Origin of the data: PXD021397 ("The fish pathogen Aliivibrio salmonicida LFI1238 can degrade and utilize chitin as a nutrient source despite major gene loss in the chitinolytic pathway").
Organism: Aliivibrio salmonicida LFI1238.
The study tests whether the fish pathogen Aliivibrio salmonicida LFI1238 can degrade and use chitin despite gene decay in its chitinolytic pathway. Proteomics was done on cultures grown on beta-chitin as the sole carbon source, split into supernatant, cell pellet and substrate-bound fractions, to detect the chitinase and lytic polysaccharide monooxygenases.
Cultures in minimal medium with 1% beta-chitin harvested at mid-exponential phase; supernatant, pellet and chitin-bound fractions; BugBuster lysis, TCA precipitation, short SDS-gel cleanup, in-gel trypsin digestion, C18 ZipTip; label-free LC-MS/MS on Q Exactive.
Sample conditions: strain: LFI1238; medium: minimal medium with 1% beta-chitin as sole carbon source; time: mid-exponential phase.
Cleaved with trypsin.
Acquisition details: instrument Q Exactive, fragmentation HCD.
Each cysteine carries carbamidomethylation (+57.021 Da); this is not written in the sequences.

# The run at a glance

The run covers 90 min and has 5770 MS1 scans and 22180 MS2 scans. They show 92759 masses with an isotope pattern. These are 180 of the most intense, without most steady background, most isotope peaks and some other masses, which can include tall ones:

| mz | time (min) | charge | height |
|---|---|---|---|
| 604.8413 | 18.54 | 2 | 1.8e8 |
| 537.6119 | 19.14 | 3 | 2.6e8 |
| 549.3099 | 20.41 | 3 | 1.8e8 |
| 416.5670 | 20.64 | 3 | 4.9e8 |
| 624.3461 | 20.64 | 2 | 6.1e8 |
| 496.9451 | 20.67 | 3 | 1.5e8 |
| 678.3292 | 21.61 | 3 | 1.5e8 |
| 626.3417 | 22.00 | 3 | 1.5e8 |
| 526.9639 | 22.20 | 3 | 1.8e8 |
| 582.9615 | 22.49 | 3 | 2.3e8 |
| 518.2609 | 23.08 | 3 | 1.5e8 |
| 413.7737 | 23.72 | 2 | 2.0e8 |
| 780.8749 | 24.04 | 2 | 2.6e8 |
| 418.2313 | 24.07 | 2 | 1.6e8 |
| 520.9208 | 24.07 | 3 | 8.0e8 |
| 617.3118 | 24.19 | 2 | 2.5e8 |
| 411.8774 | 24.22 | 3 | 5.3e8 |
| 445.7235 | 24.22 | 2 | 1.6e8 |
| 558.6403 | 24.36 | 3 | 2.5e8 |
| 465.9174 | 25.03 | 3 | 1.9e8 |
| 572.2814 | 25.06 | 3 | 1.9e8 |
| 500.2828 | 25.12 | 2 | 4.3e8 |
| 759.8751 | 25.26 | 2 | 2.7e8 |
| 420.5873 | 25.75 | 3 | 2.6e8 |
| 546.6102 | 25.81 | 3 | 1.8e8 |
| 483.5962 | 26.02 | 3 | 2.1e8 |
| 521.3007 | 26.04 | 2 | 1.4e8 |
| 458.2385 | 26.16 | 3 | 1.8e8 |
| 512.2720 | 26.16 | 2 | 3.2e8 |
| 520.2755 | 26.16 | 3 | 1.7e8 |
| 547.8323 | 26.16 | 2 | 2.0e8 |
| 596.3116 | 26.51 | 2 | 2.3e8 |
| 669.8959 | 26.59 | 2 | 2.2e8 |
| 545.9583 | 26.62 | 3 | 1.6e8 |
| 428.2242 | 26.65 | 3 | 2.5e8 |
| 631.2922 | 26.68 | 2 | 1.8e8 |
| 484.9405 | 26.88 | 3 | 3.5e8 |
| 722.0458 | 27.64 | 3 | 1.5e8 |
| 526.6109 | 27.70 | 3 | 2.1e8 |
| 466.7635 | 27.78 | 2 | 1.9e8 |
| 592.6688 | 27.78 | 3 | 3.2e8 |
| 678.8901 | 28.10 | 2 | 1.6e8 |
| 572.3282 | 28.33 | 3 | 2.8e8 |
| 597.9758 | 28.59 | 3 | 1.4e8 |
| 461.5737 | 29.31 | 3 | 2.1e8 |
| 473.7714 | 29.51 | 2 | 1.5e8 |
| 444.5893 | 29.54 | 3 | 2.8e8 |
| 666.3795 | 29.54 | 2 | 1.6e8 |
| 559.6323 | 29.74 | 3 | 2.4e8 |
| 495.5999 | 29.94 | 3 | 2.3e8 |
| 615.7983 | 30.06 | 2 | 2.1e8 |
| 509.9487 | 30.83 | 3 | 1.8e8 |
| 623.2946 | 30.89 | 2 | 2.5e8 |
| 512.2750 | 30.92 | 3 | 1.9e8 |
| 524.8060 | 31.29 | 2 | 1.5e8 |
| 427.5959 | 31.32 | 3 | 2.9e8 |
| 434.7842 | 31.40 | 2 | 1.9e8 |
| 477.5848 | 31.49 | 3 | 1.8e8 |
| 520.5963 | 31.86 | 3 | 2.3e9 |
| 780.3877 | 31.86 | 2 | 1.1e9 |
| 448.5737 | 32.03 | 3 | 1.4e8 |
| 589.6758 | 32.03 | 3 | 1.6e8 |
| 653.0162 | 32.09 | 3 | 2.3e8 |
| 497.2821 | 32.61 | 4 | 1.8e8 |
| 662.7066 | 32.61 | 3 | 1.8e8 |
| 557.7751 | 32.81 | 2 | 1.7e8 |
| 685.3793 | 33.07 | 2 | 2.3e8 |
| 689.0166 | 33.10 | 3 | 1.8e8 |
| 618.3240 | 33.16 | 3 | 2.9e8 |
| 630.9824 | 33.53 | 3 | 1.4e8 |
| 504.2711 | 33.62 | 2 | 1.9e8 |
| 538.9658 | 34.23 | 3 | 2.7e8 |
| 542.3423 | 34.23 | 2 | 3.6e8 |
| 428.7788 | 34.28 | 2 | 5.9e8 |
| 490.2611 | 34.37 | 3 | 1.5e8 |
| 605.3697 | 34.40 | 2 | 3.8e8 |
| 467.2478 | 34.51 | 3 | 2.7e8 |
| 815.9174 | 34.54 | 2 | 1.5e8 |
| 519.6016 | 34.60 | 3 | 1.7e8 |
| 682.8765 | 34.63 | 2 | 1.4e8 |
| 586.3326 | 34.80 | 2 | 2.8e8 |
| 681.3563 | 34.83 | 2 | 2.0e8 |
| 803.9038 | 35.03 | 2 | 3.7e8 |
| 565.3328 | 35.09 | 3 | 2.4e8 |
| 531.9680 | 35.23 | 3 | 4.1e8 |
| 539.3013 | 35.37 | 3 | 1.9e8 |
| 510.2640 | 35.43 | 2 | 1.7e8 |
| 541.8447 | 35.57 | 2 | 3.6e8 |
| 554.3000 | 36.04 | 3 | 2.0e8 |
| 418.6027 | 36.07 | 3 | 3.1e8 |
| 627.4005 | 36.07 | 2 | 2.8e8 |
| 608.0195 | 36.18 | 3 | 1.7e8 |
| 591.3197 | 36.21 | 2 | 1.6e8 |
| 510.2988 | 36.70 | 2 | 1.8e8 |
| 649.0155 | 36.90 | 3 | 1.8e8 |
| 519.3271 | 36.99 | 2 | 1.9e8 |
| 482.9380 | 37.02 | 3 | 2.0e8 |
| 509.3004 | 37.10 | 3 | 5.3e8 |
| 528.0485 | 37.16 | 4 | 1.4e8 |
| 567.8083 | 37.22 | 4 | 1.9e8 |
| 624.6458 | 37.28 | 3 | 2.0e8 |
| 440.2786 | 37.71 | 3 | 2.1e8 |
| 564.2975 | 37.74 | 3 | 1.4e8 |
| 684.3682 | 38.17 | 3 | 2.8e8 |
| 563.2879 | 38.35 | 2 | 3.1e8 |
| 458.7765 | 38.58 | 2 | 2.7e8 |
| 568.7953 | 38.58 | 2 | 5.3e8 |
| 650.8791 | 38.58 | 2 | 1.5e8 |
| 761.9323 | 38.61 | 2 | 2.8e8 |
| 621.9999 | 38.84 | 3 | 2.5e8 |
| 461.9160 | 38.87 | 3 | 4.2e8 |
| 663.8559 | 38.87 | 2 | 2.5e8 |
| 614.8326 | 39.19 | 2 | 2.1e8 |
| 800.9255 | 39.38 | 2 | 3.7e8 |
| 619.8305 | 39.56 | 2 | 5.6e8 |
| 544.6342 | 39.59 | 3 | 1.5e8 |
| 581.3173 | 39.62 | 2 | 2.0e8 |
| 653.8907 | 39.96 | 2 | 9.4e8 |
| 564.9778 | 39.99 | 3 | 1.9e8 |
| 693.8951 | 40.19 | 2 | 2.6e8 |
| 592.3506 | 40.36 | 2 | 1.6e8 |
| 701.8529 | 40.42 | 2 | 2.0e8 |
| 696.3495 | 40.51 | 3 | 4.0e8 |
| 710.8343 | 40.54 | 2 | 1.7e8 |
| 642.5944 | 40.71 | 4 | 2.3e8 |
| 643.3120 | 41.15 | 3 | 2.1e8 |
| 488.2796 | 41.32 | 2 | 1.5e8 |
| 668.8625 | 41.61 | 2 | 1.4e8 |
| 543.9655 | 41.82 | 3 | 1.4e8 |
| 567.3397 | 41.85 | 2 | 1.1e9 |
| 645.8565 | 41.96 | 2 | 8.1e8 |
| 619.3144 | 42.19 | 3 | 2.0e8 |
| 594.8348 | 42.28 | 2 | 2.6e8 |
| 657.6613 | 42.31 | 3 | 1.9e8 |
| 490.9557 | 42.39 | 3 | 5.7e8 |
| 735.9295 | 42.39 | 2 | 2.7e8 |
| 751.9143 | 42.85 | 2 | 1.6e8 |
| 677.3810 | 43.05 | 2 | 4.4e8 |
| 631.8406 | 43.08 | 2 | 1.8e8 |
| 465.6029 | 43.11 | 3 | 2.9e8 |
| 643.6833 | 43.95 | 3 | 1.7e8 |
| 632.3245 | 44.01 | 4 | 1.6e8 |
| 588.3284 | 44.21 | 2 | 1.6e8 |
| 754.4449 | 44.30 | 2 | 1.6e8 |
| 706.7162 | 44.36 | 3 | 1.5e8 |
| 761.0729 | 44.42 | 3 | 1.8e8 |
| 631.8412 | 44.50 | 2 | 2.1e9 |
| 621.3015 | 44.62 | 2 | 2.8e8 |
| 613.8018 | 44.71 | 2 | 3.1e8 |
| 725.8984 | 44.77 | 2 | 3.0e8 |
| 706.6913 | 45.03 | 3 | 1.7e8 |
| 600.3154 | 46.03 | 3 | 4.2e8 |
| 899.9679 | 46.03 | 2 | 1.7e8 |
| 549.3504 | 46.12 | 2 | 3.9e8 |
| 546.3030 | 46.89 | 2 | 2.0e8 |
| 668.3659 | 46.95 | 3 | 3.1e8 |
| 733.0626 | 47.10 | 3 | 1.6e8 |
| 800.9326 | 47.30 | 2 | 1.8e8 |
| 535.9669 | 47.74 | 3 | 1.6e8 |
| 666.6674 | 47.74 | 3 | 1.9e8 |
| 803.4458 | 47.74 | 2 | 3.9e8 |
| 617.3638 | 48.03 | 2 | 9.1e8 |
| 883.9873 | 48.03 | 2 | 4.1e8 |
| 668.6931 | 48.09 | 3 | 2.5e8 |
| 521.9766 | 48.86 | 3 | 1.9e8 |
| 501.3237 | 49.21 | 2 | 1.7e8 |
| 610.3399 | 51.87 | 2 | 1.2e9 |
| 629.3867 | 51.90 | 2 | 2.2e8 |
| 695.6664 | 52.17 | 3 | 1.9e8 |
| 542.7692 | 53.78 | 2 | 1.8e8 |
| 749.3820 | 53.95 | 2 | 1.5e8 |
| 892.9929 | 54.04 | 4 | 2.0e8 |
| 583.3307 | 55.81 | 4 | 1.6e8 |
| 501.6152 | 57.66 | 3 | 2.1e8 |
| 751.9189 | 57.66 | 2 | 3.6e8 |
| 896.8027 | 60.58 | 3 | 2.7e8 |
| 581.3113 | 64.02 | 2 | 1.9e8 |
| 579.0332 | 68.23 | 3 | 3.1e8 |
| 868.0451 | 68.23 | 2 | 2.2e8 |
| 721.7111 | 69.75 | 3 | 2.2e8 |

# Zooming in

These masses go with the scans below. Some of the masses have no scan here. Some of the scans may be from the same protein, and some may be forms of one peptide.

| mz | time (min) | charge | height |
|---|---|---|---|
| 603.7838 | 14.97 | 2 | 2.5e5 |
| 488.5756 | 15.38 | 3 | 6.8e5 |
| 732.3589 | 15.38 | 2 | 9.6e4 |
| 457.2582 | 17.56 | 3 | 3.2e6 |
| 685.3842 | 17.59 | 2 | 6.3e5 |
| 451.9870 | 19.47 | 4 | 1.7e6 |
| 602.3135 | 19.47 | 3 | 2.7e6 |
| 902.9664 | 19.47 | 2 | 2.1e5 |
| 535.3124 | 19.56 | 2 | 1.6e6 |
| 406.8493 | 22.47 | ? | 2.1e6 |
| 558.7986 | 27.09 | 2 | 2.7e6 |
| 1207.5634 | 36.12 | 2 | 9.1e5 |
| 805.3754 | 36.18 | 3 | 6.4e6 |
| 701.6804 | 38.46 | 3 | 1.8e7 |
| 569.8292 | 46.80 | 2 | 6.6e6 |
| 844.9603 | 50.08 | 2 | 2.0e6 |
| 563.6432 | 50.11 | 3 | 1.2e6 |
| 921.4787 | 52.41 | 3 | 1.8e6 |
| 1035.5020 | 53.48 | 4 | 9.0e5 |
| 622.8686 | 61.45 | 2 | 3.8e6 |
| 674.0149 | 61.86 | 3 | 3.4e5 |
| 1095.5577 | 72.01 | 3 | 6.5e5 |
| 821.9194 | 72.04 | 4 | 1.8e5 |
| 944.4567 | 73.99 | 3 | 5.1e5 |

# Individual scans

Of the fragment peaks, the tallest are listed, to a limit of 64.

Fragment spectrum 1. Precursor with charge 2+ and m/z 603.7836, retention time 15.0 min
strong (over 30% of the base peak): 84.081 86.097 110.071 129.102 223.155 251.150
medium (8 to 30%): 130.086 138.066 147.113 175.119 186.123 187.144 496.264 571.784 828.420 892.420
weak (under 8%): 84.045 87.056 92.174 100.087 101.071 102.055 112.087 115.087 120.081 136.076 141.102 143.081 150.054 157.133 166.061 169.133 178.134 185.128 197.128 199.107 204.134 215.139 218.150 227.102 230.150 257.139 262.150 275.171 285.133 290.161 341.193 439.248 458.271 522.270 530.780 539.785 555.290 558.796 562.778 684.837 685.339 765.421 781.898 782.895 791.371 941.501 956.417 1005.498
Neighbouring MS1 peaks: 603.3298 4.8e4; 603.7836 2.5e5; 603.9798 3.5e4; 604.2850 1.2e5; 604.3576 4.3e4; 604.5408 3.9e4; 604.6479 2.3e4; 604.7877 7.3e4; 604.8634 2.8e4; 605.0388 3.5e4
Best match: HLTAM(ox)DLSM(ox)R (prob. 0.90)
Source protein: Nicotinate-nucleotide pyrophosphorylase [carboxylating] (nadC, B6ELF9)
Explained peaks:
y1 175.119
y4 522.270
y8 956.417
b2 251.150
y4-CH4SO 458.271
y7-CH4SO 791.371
y8-CH4SO 892.420
y9-CH4SO 1005.498
a2 223.155
precursor-CH4SO++ 571.784
int(LT-CO) 187.144
int(LT-H2O) 197.128
int(LT) 215.139
imm(L/I) 86.097
imm(H) 110.071
imm(R-NH3) 112.087

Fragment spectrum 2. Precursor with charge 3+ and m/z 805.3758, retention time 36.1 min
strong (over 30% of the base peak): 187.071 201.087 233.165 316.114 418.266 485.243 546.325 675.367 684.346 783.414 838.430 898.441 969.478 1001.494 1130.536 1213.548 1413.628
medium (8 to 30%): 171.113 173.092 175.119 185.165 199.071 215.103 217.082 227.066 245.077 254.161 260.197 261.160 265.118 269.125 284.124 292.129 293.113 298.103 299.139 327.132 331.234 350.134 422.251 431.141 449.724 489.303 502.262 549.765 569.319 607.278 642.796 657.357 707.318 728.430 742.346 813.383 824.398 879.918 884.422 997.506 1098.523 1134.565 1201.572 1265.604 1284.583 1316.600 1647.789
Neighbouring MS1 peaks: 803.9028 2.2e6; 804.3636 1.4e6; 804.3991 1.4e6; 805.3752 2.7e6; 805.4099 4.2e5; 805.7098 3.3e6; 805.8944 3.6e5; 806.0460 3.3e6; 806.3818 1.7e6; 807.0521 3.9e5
Best match: RPPAFDVDAEDAEYYEGASALK (prob. 0.99)
Source protein: RNA polymerase sigma factor (rpoE, B6EKN5)
Explained peaks:
y2 260.197
y3 331.234
y4 418.266
y5 489.303
y6 546.325
y7 675.367
y8 838.430
y9 1001.494
y10 1130.536
y11 1201.572
y12 1316.600
b2 254.161
b4 422.251
b5 569.319
b6 684.346
b7 783.414
b8 898.441
b8++ 449.724
b9 969.478
b9++ 485.243
b10 1098.523
b10++ 549.765
b11 1213.548
b11++ 607.278
b12 1284.583
b12++ 642.796
b13 1413.628
b13++ 707.318
y7-H2O 657.357
int(AE-CO) 173.092
int(DA) 187.071
int(AE) 201.087
int(DV) 215.103
int(ED-CO) 217.082
int(ED-H2O) 227.066
int(ED) 245.077
int(EY-CO) 265.118
int(EY) 293.113
int(DAE-H2O) 298.103
int(YY-CO) 299.139
int(DAE) 316.114
int(YY) 327.132
int(YEG) 350.134
int(DAED) 431.141

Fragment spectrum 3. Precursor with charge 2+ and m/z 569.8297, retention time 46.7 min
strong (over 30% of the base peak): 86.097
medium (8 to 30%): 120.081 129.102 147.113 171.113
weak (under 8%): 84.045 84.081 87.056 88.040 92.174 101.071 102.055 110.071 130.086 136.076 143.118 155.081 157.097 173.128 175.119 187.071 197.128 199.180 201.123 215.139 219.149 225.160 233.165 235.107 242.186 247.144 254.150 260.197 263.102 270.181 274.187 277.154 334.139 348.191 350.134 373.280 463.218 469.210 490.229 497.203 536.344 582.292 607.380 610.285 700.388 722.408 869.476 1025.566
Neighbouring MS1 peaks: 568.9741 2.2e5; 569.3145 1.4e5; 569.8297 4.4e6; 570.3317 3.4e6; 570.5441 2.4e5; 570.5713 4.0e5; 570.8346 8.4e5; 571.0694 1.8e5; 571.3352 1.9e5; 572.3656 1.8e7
Best match: IGVFDAYLIK (prob. 0.99)
Source protein: Nicotinate-nucleotide pyrophosphorylase [carboxylating] (nadC, B6ELF9)
Explained peaks:
y1 147.113
y2 260.197
y3 373.280
y4 536.344
y5 607.380
y6 722.408
y7 869.476
y9 1025.566
b2 171.113
b3 270.181
y1-H2O 129.102
y1-NH3 130.086
a2 143.118
a3 242.186
int(GV) 157.097
int(DA) 187.071
int(VF-CO) 219.149
int(AY) 235.107
int(VF) 247.144
int(FD) 263.102
int(YL) 277.154
int(FDA) 334.139
int(AYL) 348.191
int(DAY) 350.134
int(DAYL) 463.218
int(FDAY) 497.203
imm(K-NH3) 84.081
imm(L/I) 86.097
imm(D) 88.040
imm(F) 120.081
imm(Y) 136.076

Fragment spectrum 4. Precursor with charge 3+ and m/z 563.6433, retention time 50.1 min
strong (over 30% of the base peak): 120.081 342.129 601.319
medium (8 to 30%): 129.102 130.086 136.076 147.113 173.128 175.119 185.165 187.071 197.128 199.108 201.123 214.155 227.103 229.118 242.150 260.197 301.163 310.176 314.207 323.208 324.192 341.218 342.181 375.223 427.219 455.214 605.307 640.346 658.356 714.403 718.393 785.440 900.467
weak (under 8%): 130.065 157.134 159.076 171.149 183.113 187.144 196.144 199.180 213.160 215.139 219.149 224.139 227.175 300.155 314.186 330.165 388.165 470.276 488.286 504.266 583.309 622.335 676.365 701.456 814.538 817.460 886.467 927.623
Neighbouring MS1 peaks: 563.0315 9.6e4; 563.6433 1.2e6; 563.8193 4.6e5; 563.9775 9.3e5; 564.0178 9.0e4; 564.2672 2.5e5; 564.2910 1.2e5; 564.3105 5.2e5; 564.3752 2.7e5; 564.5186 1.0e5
Best match: QIVFSTIDALPEDLK (prob. 0.99)
Source protein: RNA polymerase sigma factor (rpoE, B6EKN5)
Explained peaks:
y1 147.113
y2 260.197
y3 375.223
y4 504.266
y5 601.319
y5++ 301.163
y6 714.403
y7 785.440
y8 900.467
b2 242.150
b3 341.218
b4 488.286
b6 676.365
y1-H2O 129.102
y1-NH3 130.086
y5-H2O 583.309
b2-H2O 224.139
b3-H2O 323.208
b3-NH3 324.192
b4-H2O 470.276
b6-H2O 658.356
b8-H2O 886.467
a2 214.155
int(DA-CO) 159.076
int(IV-CO) 185.165
int(DA) 187.071
int(TI-CO) 187.144
int(TI-H2O) 197.128
int(PE-CO) 199.108
int(ID-CO) 201.123
int(IV) 213.160
int(TI) 215.139
int(PE) 227.103
int(ID) 229.118
int(IDA) 300.155
int(TID) 330.165
int(PED) 342.129
int(LPED) 455.214
imm(F) 120.081

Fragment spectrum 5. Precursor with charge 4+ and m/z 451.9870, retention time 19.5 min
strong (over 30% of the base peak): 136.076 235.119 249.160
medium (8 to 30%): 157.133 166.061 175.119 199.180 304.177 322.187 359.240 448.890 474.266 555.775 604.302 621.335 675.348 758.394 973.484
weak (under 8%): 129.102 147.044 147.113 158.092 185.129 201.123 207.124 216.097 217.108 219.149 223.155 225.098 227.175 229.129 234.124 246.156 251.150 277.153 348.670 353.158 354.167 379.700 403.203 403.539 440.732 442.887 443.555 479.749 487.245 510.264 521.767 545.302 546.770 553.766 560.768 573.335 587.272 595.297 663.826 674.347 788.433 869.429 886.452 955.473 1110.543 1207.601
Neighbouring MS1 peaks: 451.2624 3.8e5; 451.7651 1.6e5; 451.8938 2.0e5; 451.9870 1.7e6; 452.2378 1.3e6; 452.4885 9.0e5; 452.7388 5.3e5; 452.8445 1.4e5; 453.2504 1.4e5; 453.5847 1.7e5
Best match: YLAIHPHSQHFDLAR (prob. 0.99)
Source protein: Chromosome partition protein MukF (mukF, B6ERZ9)
Explained peaks:
y1 175.119
y2 246.156
y3 359.240
y4 474.266
y5 621.335
y6 758.394
y6++ 379.700
y7 886.452
y8 973.484
y8++ 487.245
y9 1110.543
y9++ 555.775
y10 1207.601
y10++ 604.302
y10+++ 403.203
y11+++ 448.890
y13+++ 510.264
b2 277.153
y1-NH3 158.092
y2-NH3 229.129
y7-NH3 869.429
y8-H2O 955.473
y9-H2O++ 546.770
y10-H2O++ 595.297
y11-H2O++ 663.826
a2 249.160
int(LA-CO) 157.133
int(LA) 185.129
int(HP-CO) 207.124
int(SQ) 216.097
int(IH-CO) 223.155
int(HS) 225.098
int(HP) 235.119
int(IH) 251.150
int(AIH) 322.187
int(HSQ) 353.158
int(PHSQH) 587.272
imm(Y) 136.076
y10+++ isotope 403.539

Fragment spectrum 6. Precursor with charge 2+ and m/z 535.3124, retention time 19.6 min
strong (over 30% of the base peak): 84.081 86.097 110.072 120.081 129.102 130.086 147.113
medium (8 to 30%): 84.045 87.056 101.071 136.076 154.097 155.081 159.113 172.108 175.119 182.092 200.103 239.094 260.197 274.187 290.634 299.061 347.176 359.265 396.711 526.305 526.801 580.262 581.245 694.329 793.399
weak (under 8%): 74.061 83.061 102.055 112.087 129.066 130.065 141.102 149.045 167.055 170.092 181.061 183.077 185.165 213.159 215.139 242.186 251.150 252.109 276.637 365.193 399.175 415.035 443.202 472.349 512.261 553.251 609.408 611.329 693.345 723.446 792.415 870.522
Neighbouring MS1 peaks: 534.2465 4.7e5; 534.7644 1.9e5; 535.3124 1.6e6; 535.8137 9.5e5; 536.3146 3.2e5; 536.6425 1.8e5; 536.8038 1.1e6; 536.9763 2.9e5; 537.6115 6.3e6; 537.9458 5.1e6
Best match: QAFNHLVIK (prob. 0.99)
Source protein: RNA polymerase sigma factor (rpoE, B6EKN5)
Explained peaks:
y1 147.113
y2 260.197
y3 359.265
y4 472.349
y5 609.408
y6 723.446
y7 870.522
b2 200.103
y1-H2O 129.102
y1-NH3 130.086
y2-H2O 242.186
b2-H2O 182.092
b2-NH3 183.077
b4-H2O 443.202
b5-H2O 580.262
b5-NH3 581.245
b5-H2O++ 290.634
b6-H2O 693.345
b6-NH3 694.329
b7-H2O 792.415
b7-NH3 793.399
b7-H2O++ 396.711
a1 101.071
a2 172.108
precursor-H2O++ 526.305
precursor-NH3++ 526.801
int(LV-CO) 185.165
int(LV) 213.159
int(HL) 251.150
int(NH) 252.109
int(NHL) 365.193
int(FNH) 399.175
int(FNHL) 512.261
imm(Q-NH3) 84.045
imm(K-NH3) 84.081
imm(L/I) 86.097
imm(N) 87.056
imm(H) 110.072
imm(F) 120.081

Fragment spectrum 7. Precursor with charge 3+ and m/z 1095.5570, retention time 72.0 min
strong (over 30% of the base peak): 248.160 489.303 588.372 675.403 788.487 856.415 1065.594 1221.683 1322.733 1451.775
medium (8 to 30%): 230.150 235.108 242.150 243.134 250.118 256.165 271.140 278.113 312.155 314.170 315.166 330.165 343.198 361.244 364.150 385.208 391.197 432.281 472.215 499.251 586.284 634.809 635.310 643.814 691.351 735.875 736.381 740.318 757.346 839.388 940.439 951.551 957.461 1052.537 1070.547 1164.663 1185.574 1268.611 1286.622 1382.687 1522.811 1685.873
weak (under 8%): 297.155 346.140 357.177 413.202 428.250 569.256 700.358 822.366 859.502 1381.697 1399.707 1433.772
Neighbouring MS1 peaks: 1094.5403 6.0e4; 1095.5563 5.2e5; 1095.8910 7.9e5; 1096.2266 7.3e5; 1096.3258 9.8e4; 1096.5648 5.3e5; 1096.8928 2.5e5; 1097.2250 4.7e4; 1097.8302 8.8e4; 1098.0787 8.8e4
Best match: AALENSGNVTLDTIAEYAETGVNYISVGALTK (prob. 0.99)
Source protein: Nicotinate-nucleotide pyrophosphorylase [carboxylating] (nadC, B6ELF9)
Explained peaks:
y2 248.160
y3 361.244
y4 432.281
y5 489.303
y6 588.372
y7 675.403
y8 788.487
y9 951.551
y10 1065.594
y11 1164.663
y12 1221.683
y13 1322.733
y14 1451.775
y15 1522.811
y16 1685.873
b3 256.165
b4 385.208
b5 499.251
b6 586.284
b8 757.346
b9 856.415
b10 957.461
b11 1070.547
b12 1185.574
b13 1286.622
b14 1399.707
y2-H2O 230.150
y14-H2O 1433.772
b6-NH3 569.256
b8-NH3 740.318
b9-NH3 839.388
b10-NH3 940.439
b11-H2O 1052.537
b13-H2O 1268.611
b14-H2O 1381.697
b14-NH3 1382.687
int(YA) 235.108
int(GAL) 242.150
int(LE) 243.134
int(NY-CO) 250.118
int(GNV) 271.140
int(NY) 278.113
int(NVT-H2O) 297.155
int(TLD-H2O) 312.155
int(ALE) 314.170
int(NVT) 315.166
int(TLD) 330.165
int(GALT) 343.198
int(AEY-H2O) 346.140
int(LEN) 357.177
int(AEY) 364.150
int(NYI) 391.197
int(NVTL) 428.250

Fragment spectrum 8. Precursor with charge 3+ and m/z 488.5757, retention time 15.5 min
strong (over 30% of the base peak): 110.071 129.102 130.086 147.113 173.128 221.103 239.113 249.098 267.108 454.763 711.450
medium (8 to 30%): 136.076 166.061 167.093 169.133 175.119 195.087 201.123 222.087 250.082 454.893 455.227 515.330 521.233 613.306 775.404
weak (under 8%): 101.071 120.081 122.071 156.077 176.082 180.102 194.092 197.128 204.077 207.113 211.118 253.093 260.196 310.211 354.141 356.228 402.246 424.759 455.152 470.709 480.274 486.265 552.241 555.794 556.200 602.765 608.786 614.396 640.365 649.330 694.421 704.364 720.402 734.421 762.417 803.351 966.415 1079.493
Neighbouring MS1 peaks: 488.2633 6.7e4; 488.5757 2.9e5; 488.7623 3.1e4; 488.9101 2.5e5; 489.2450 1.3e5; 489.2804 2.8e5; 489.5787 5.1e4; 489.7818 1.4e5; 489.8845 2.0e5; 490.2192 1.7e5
Best match: THDSDSRLEYLK (prob. 0.99)
Source protein: Nicotinate-nucleotide pyrophosphorylase [carboxylating] (nadC, B6ELF9)
Explained peaks:
y1 147.113
y2 260.196
y7++ 454.763
y9++ 555.794
y10++ 613.306
y11+++ 454.893
b2 239.113
b3 354.141
b5 556.200
b9++ 521.233
b10++ 602.765
y1-H2O 129.102
y1-NH3 130.086
y6-H2O++ 402.246
b2-H2O 221.103
a2 211.118
int(HDSD) 455.152
int(SRLE) 486.265
imm(H) 110.071
imm(Y) 136.076
y11+++ isotope 455.227

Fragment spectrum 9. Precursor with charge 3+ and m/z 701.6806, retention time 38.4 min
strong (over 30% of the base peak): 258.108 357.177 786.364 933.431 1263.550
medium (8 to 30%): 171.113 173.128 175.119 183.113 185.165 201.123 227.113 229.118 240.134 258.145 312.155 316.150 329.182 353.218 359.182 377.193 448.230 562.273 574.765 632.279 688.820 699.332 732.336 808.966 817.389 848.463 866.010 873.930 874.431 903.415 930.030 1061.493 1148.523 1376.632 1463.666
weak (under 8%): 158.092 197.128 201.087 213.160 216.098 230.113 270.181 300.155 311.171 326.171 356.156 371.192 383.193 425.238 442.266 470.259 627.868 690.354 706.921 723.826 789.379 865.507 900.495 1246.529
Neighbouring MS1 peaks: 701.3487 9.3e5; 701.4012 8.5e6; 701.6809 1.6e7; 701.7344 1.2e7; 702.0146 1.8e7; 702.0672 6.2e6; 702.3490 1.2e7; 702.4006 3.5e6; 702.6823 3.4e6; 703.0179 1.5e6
Best match: unassigned

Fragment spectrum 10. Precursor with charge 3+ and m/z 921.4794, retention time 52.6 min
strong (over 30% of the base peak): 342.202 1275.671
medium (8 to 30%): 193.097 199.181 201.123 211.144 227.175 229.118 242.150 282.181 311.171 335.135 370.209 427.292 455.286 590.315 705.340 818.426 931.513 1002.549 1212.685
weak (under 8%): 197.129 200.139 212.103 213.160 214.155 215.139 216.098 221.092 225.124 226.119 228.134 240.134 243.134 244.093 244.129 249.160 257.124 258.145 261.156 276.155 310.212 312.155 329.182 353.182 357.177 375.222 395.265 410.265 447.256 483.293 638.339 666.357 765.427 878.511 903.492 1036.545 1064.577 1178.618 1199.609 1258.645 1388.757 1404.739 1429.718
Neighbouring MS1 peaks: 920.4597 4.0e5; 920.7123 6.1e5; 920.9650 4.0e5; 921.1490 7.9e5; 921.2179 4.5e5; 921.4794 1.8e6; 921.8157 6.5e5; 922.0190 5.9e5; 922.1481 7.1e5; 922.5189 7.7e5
Best match: IQQLIEM(ox)ADKFSEPLALLDSQVEK as its M+1 isotope (prob. 0.90)
Source protein: Flagellar assembly protein FliH (fliH, B6EJD6)
Explained peaks:
y2 276.155
y3 375.222
y5 590.315
y6 705.340
y7 818.426
y8 931.513
y9 1002.549
y11 1212.685
b2 242.150
b3 370.209
b4 483.293
y2-H2O 258.145
b2-NH3 225.124
b3-NH3 353.182
a2 214.155
int(PLA) 282.181
int(LLD) 342.202
int(QVE) 357.177
int(PLAL) 395.265

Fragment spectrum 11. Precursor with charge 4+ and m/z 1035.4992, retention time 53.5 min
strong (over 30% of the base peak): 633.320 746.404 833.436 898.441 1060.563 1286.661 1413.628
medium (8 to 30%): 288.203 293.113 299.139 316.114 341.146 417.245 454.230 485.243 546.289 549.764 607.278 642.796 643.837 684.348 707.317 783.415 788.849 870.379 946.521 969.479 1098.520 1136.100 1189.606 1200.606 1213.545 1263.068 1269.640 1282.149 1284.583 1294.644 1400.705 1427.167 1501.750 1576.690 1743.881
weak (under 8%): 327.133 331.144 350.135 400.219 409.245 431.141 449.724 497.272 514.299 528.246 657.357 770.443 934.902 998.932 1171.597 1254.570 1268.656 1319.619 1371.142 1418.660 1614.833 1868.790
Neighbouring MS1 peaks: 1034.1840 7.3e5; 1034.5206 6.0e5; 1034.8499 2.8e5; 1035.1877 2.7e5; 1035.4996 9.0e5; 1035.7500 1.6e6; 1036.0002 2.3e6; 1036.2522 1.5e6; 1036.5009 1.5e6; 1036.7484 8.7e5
Relative to scan 2, the neutral mass is about 1724.86 Da heavier. Shared peaks include scan 2's b10, b10++, b11, b11++, b12, b12++, b13 and b13++.
Best match: RPPAFDVDAEDAEYYEGASALKEITNPENLSLSEELR (prob. 0.99)
Source protein: RNA polymerase sigma factor (rpoE, B6EKN5)
Explained peaks:
y2 288.203
y3 417.245
y4 546.289
y5 633.320
y6 746.404
y7 833.436
y8 946.521
y9 1060.563
y10 1189.606
y11 1286.661
y11++ 643.837
y12 1400.705
y13 1501.750
y14 1614.833
y15 1743.881
y21++ 1136.100
y22++ 1200.606
y23++ 1282.149
b6 684.348
b7 783.415
b8 898.441
b8++ 449.724
b9 969.479
b9++ 485.243
b10 1098.520
b10++ 549.764
b11 1213.545
b11++ 607.278
b12 1284.583
b12++ 642.796
b13 1413.628
b13++ 707.317
b14 1576.690
b14++ 788.849
b15++ 870.379
b16 1868.790
b16++ 934.902
b18++ 998.932
b23++ 1263.068
b24++ 1319.619
b26++ 1427.167
y3-NH3 400.219
y10-H2O 1171.597
y11-H2O 1268.656
y11-NH3 1269.640
b23-NH3++ 1254.570
b26-NH3++ 1418.660
int(EY) 293.113
int(YY-CO) 299.139
int(DAE) 316.114
int(YY) 327.133
int(NPE) 341.146
int(YEG) 350.135
int(DAED) 431.141
int(PENL) 454.230
int(PPAFD) 528.246

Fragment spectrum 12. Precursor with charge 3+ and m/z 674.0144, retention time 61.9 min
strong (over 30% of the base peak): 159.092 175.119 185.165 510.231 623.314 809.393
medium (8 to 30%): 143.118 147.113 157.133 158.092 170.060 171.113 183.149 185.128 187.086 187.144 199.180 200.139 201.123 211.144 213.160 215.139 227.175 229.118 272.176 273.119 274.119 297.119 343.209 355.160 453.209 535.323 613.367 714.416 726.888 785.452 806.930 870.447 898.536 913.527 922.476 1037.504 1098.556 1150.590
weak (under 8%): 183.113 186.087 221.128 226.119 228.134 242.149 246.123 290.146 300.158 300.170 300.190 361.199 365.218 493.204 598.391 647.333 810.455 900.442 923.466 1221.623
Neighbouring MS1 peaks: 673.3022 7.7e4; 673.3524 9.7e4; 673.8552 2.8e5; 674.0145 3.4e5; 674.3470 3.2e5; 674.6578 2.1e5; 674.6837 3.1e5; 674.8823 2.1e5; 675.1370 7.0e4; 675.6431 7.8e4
Best match: IVSWGQQAIDLWIGYDR (prob. 0.99)
Source protein: Chromosome partition protein MukF (mukF, B6ERZ9)
Explained peaks:
y1 175.119
y2 290.146
y3 453.209
y4 510.231
y5 623.314
y6 809.393
y7 922.476
y8 1037.504
y9 1150.590
y10 1221.623
b2 213.160
b3 300.190
b8 870.447
b10 1098.556
y1-NH3 158.092
y2-NH3 273.119
y4-NH3 493.204
a2 185.165
int(IG-CO) 143.118
int(AI-CO) 157.133
int(IG) 171.113
int(AI) 185.128
int(GQ) 186.087
int(ID-CO) 201.123
int(ID) 229.118
int(SW-CO) 246.123
int(LW-CO) 272.176
int(SW) 274.119
int(LW) 300.170
imm(W) 159.092

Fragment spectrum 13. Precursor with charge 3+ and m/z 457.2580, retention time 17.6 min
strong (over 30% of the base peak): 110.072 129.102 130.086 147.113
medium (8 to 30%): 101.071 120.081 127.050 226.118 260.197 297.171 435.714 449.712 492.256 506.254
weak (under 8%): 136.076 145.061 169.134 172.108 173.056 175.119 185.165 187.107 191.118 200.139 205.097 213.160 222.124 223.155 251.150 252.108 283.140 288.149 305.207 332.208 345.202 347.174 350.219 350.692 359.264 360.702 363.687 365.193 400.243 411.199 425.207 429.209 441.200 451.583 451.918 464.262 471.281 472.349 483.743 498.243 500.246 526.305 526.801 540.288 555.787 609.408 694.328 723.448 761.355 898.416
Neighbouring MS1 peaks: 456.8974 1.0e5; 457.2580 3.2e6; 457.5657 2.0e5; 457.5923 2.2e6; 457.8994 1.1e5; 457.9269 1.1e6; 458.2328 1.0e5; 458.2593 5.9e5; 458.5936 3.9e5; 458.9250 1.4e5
Compared with scan 6, the neutral mass is about 300.14 Da heavier. Shared peaks include scan 6's y1, y2, y3, y4, y5 and y6. Shifted by that mass: scan 6's b2 to 500.246 (b5 here).
Best match: GDKQAFNHLVIK (prob. 0.99)
Source protein: RNA polymerase sigma factor (rpoE, B6EKN5)
Explained peaks:
y1 147.113
y2 260.197
y3 359.264
y4 472.349
y5 609.408
y5++ 305.207
y6 723.448
y8++ 471.281
b2 173.056
b4 429.209
b5 500.246
b7 761.355
b8 898.416
b8++ 449.712
b9++ 506.254
b10++ 555.787
y1-H2O 129.102
y1-NH3 130.086
y9-NH3++ 526.801
b3-H2O 283.140
b4-H2O 411.199
b8-NH3++ 441.200
a2 145.061
precursor-NH3+++ 451.583
int(LV-CO) 185.165
int(LV) 213.160
int(HL-CO) 223.155
int(HL) 251.150
int(NH) 252.108
int(HLV) 350.219
int(NHL) 365.193
int(NHLV) 464.262
imm(Q) 101.071
imm(H) 110.072
imm(F) 120.081
precursor-NH3+++ isotope 451.918

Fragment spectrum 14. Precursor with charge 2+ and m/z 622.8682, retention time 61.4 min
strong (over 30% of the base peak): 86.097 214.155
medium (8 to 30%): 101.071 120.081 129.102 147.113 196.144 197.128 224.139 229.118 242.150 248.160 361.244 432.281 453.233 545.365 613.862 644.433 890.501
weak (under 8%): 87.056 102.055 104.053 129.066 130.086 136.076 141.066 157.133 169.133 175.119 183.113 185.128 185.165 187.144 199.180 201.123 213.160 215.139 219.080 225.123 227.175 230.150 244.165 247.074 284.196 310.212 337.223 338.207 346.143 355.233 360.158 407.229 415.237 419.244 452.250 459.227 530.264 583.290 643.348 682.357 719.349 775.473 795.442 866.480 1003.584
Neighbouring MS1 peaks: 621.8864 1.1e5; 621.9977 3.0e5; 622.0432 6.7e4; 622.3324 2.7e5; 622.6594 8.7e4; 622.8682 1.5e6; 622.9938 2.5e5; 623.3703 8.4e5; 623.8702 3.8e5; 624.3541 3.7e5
Best match: QLIDMVLALTK (prob. 0.99)
Source protein: Flagellar assembly protein FliH (fliH, B6EJD6)
Explained peaks:
y1 147.113
y2 248.160
y3 361.244
y4 432.281
y5 545.365
y6 644.433
y7 775.473
y8 890.501
y9 1003.584
b2 242.150
b3 355.233
y1-H2O 129.102
y1-NH3 130.086
y2-H2O 230.150
b2-H2O 224.139
b2-NH3 225.123
b3-H2O 337.223
b3-NH3 338.207
b4-H2O 452.250
b4-NH3 453.233
b5-H2O 583.290
b6-H2O 682.357
b7-H2O 795.442
b8-H2O 866.480
a1 101.071
a2 214.155
precursor-H2O++ 613.862
int(LA-CO) 157.133
int(LA) 185.128
int(VL-CO) 185.165
int(LT-CO) 187.144
int(LT-H2O) 197.128
int(LI-CO) 199.180
int(ID-CO) 201.123
int(VL) 213.160
int(LT) 215.139
int(DM-CO) 219.080
int(LI) 227.175
int(ID) 229.118
int(DM) 247.074
int(VLA) 284.196
int(DMV) 346.143
int(IDM) 360.158
int(MVLA) 415.237
int(IDMV) 459.227
imm(L/I) 86.097
imm(M) 104.053

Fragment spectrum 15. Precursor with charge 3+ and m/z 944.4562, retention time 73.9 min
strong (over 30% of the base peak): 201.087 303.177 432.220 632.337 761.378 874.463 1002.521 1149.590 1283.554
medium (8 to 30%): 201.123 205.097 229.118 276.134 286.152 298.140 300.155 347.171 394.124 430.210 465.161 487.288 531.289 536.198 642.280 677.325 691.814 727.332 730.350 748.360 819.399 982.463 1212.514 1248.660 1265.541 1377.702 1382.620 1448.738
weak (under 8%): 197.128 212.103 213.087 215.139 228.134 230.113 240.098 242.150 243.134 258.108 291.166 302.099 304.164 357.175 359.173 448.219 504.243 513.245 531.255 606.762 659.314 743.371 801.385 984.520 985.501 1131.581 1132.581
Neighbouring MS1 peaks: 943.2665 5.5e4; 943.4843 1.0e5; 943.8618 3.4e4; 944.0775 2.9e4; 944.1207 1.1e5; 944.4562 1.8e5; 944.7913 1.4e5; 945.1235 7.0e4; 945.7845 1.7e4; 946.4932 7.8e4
Best match: AGFATTQAAYDDAVAEVFGALETVEQR as its M+1 isotope (prob. 0.99)
Source protein: IMP dehydrogenase/GMP reductase (VSAL_I1201, B6EJM2)
Explained peaks:
y2 303.177
y3 432.220
y4 531.289
y5 632.337
y6 761.378
y7 874.463
y9 1002.521
y10 1149.590
y11 1248.660
y12 1377.702
y13 1448.738
b3 276.134
b4 347.171
b5 448.219
b7 677.325
b8 748.360
b9 819.399
b10 982.463
b12 1212.514
b13 1283.554
b14 1382.620
y2-NH3 286.152
y6-H2O 743.371
y9-NH3 985.501
y10-H2O 1131.581
b5-H2O 430.210
b6-H2O 531.255
b7-H2O 659.314
b8-H2O 730.350
b9-H2O 801.385
b13-H2O 1265.541
int(AE) 201.087
int(TV) 201.123
int(GF) 205.097
int(TQ-H2O) 212.103
int(LE-CO) 215.139
int(EV) 229.118
int(TQ) 230.113
int(EQ-H2O) 240.098
int(AVA) 242.150
int(LE) 243.134
int(EQ) 258.108
int(VAE) 300.155
int(DDA) 302.099
int(VFG) 304.164
int(VEQ) 357.175
int(YDD) 394.124
int(AYDD) 465.161
y10-H2O isotope 1132.581

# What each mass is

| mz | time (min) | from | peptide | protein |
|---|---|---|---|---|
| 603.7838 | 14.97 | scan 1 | HLTAM(ox)DLSM(ox)R | nadC |
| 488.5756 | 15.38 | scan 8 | THDSDSRLEYLK | nadC |
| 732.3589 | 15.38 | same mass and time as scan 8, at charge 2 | THDSDSRLEYLK | nadC |
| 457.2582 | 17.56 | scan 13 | GDKQAFNHLVIK | rpoE |
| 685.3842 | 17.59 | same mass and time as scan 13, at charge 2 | GDKQAFNHLVIK | rpoE |
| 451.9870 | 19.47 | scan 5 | YLAIHPHSQHFDLAR | mukF |
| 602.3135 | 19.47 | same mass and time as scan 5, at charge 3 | YLAIHPHSQHFDLAR | mukF |
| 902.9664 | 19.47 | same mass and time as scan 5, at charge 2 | YLAIHPHSQHFDLAR | mukF |
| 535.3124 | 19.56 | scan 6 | QAFNHLVIK | rpoE |
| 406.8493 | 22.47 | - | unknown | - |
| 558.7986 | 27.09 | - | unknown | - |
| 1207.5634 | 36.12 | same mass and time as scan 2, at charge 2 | RPPAFDVDAEDAEYYEGASALK | rpoE |
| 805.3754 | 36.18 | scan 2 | RPPAFDVDAEDAEYYEGASALK | rpoE |
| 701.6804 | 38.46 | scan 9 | unknown | - |
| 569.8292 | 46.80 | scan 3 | IGVFDAYLIK | nadC |
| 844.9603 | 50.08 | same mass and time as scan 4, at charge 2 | QIVFSTIDALPEDLK | rpoE |
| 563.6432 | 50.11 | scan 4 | QIVFSTIDALPEDLK | rpoE |
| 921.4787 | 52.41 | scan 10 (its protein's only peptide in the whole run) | IQQLIEM(ox)ADKFSEPLALLDSQVEK as its M+1 isotope | fliH (rests on one peptide) |
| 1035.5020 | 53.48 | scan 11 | RPPAFDVDAEDAEYYEGASALKEITNPENLSLSEELR | rpoE |
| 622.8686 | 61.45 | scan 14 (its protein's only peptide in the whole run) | QLIDMVLALTK | fliH (rests on one peptide) |
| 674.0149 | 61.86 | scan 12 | IVSWGQQAIDLWIGYDR | mukF |
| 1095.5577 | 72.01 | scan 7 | AALENSGNVTLDTIAEYAETGVNYISVGALTK | nadC |
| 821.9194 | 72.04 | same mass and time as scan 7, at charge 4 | AALENSGNVTLDTIAEYAETGVNYISVGALTK | nadC |
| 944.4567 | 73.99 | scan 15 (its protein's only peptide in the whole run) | AGFATTQAAYDDAVAEVFGALETVEQR as its M+1 isotope | IMP dehydrogenase/GMP reductase (B6EJM2) (rests on one peptide) |

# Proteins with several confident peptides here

- Scans 1, 3, 7 and 8: 4 peptides of Nicotinate-nucleotide pyrophosphorylase [carboxylating] (nadC, B6ELF9). These scans cover residues 8-19, 179-188 and 256-297 of its 299 residues.
- Scans 2, 4, 6, 11 and 13: 5 peptides of RNA polymerase sigma factor (rpoE, B6EKN5). These scans cover residues 17-28 and 93-144 of its 192 residues.
- Scans 5 and 12: 2 peptides of Chromosome partition protein MukF (mukF, B6ERZ9). These scans cover residues 268-284 and 390-404 of its 445 residues.
- Scans 10 and 14: 2 peptides of Flagellar assembly protein FliH (fliH, B6EJD6). These scans cover residues 126-160 of its 265 residues.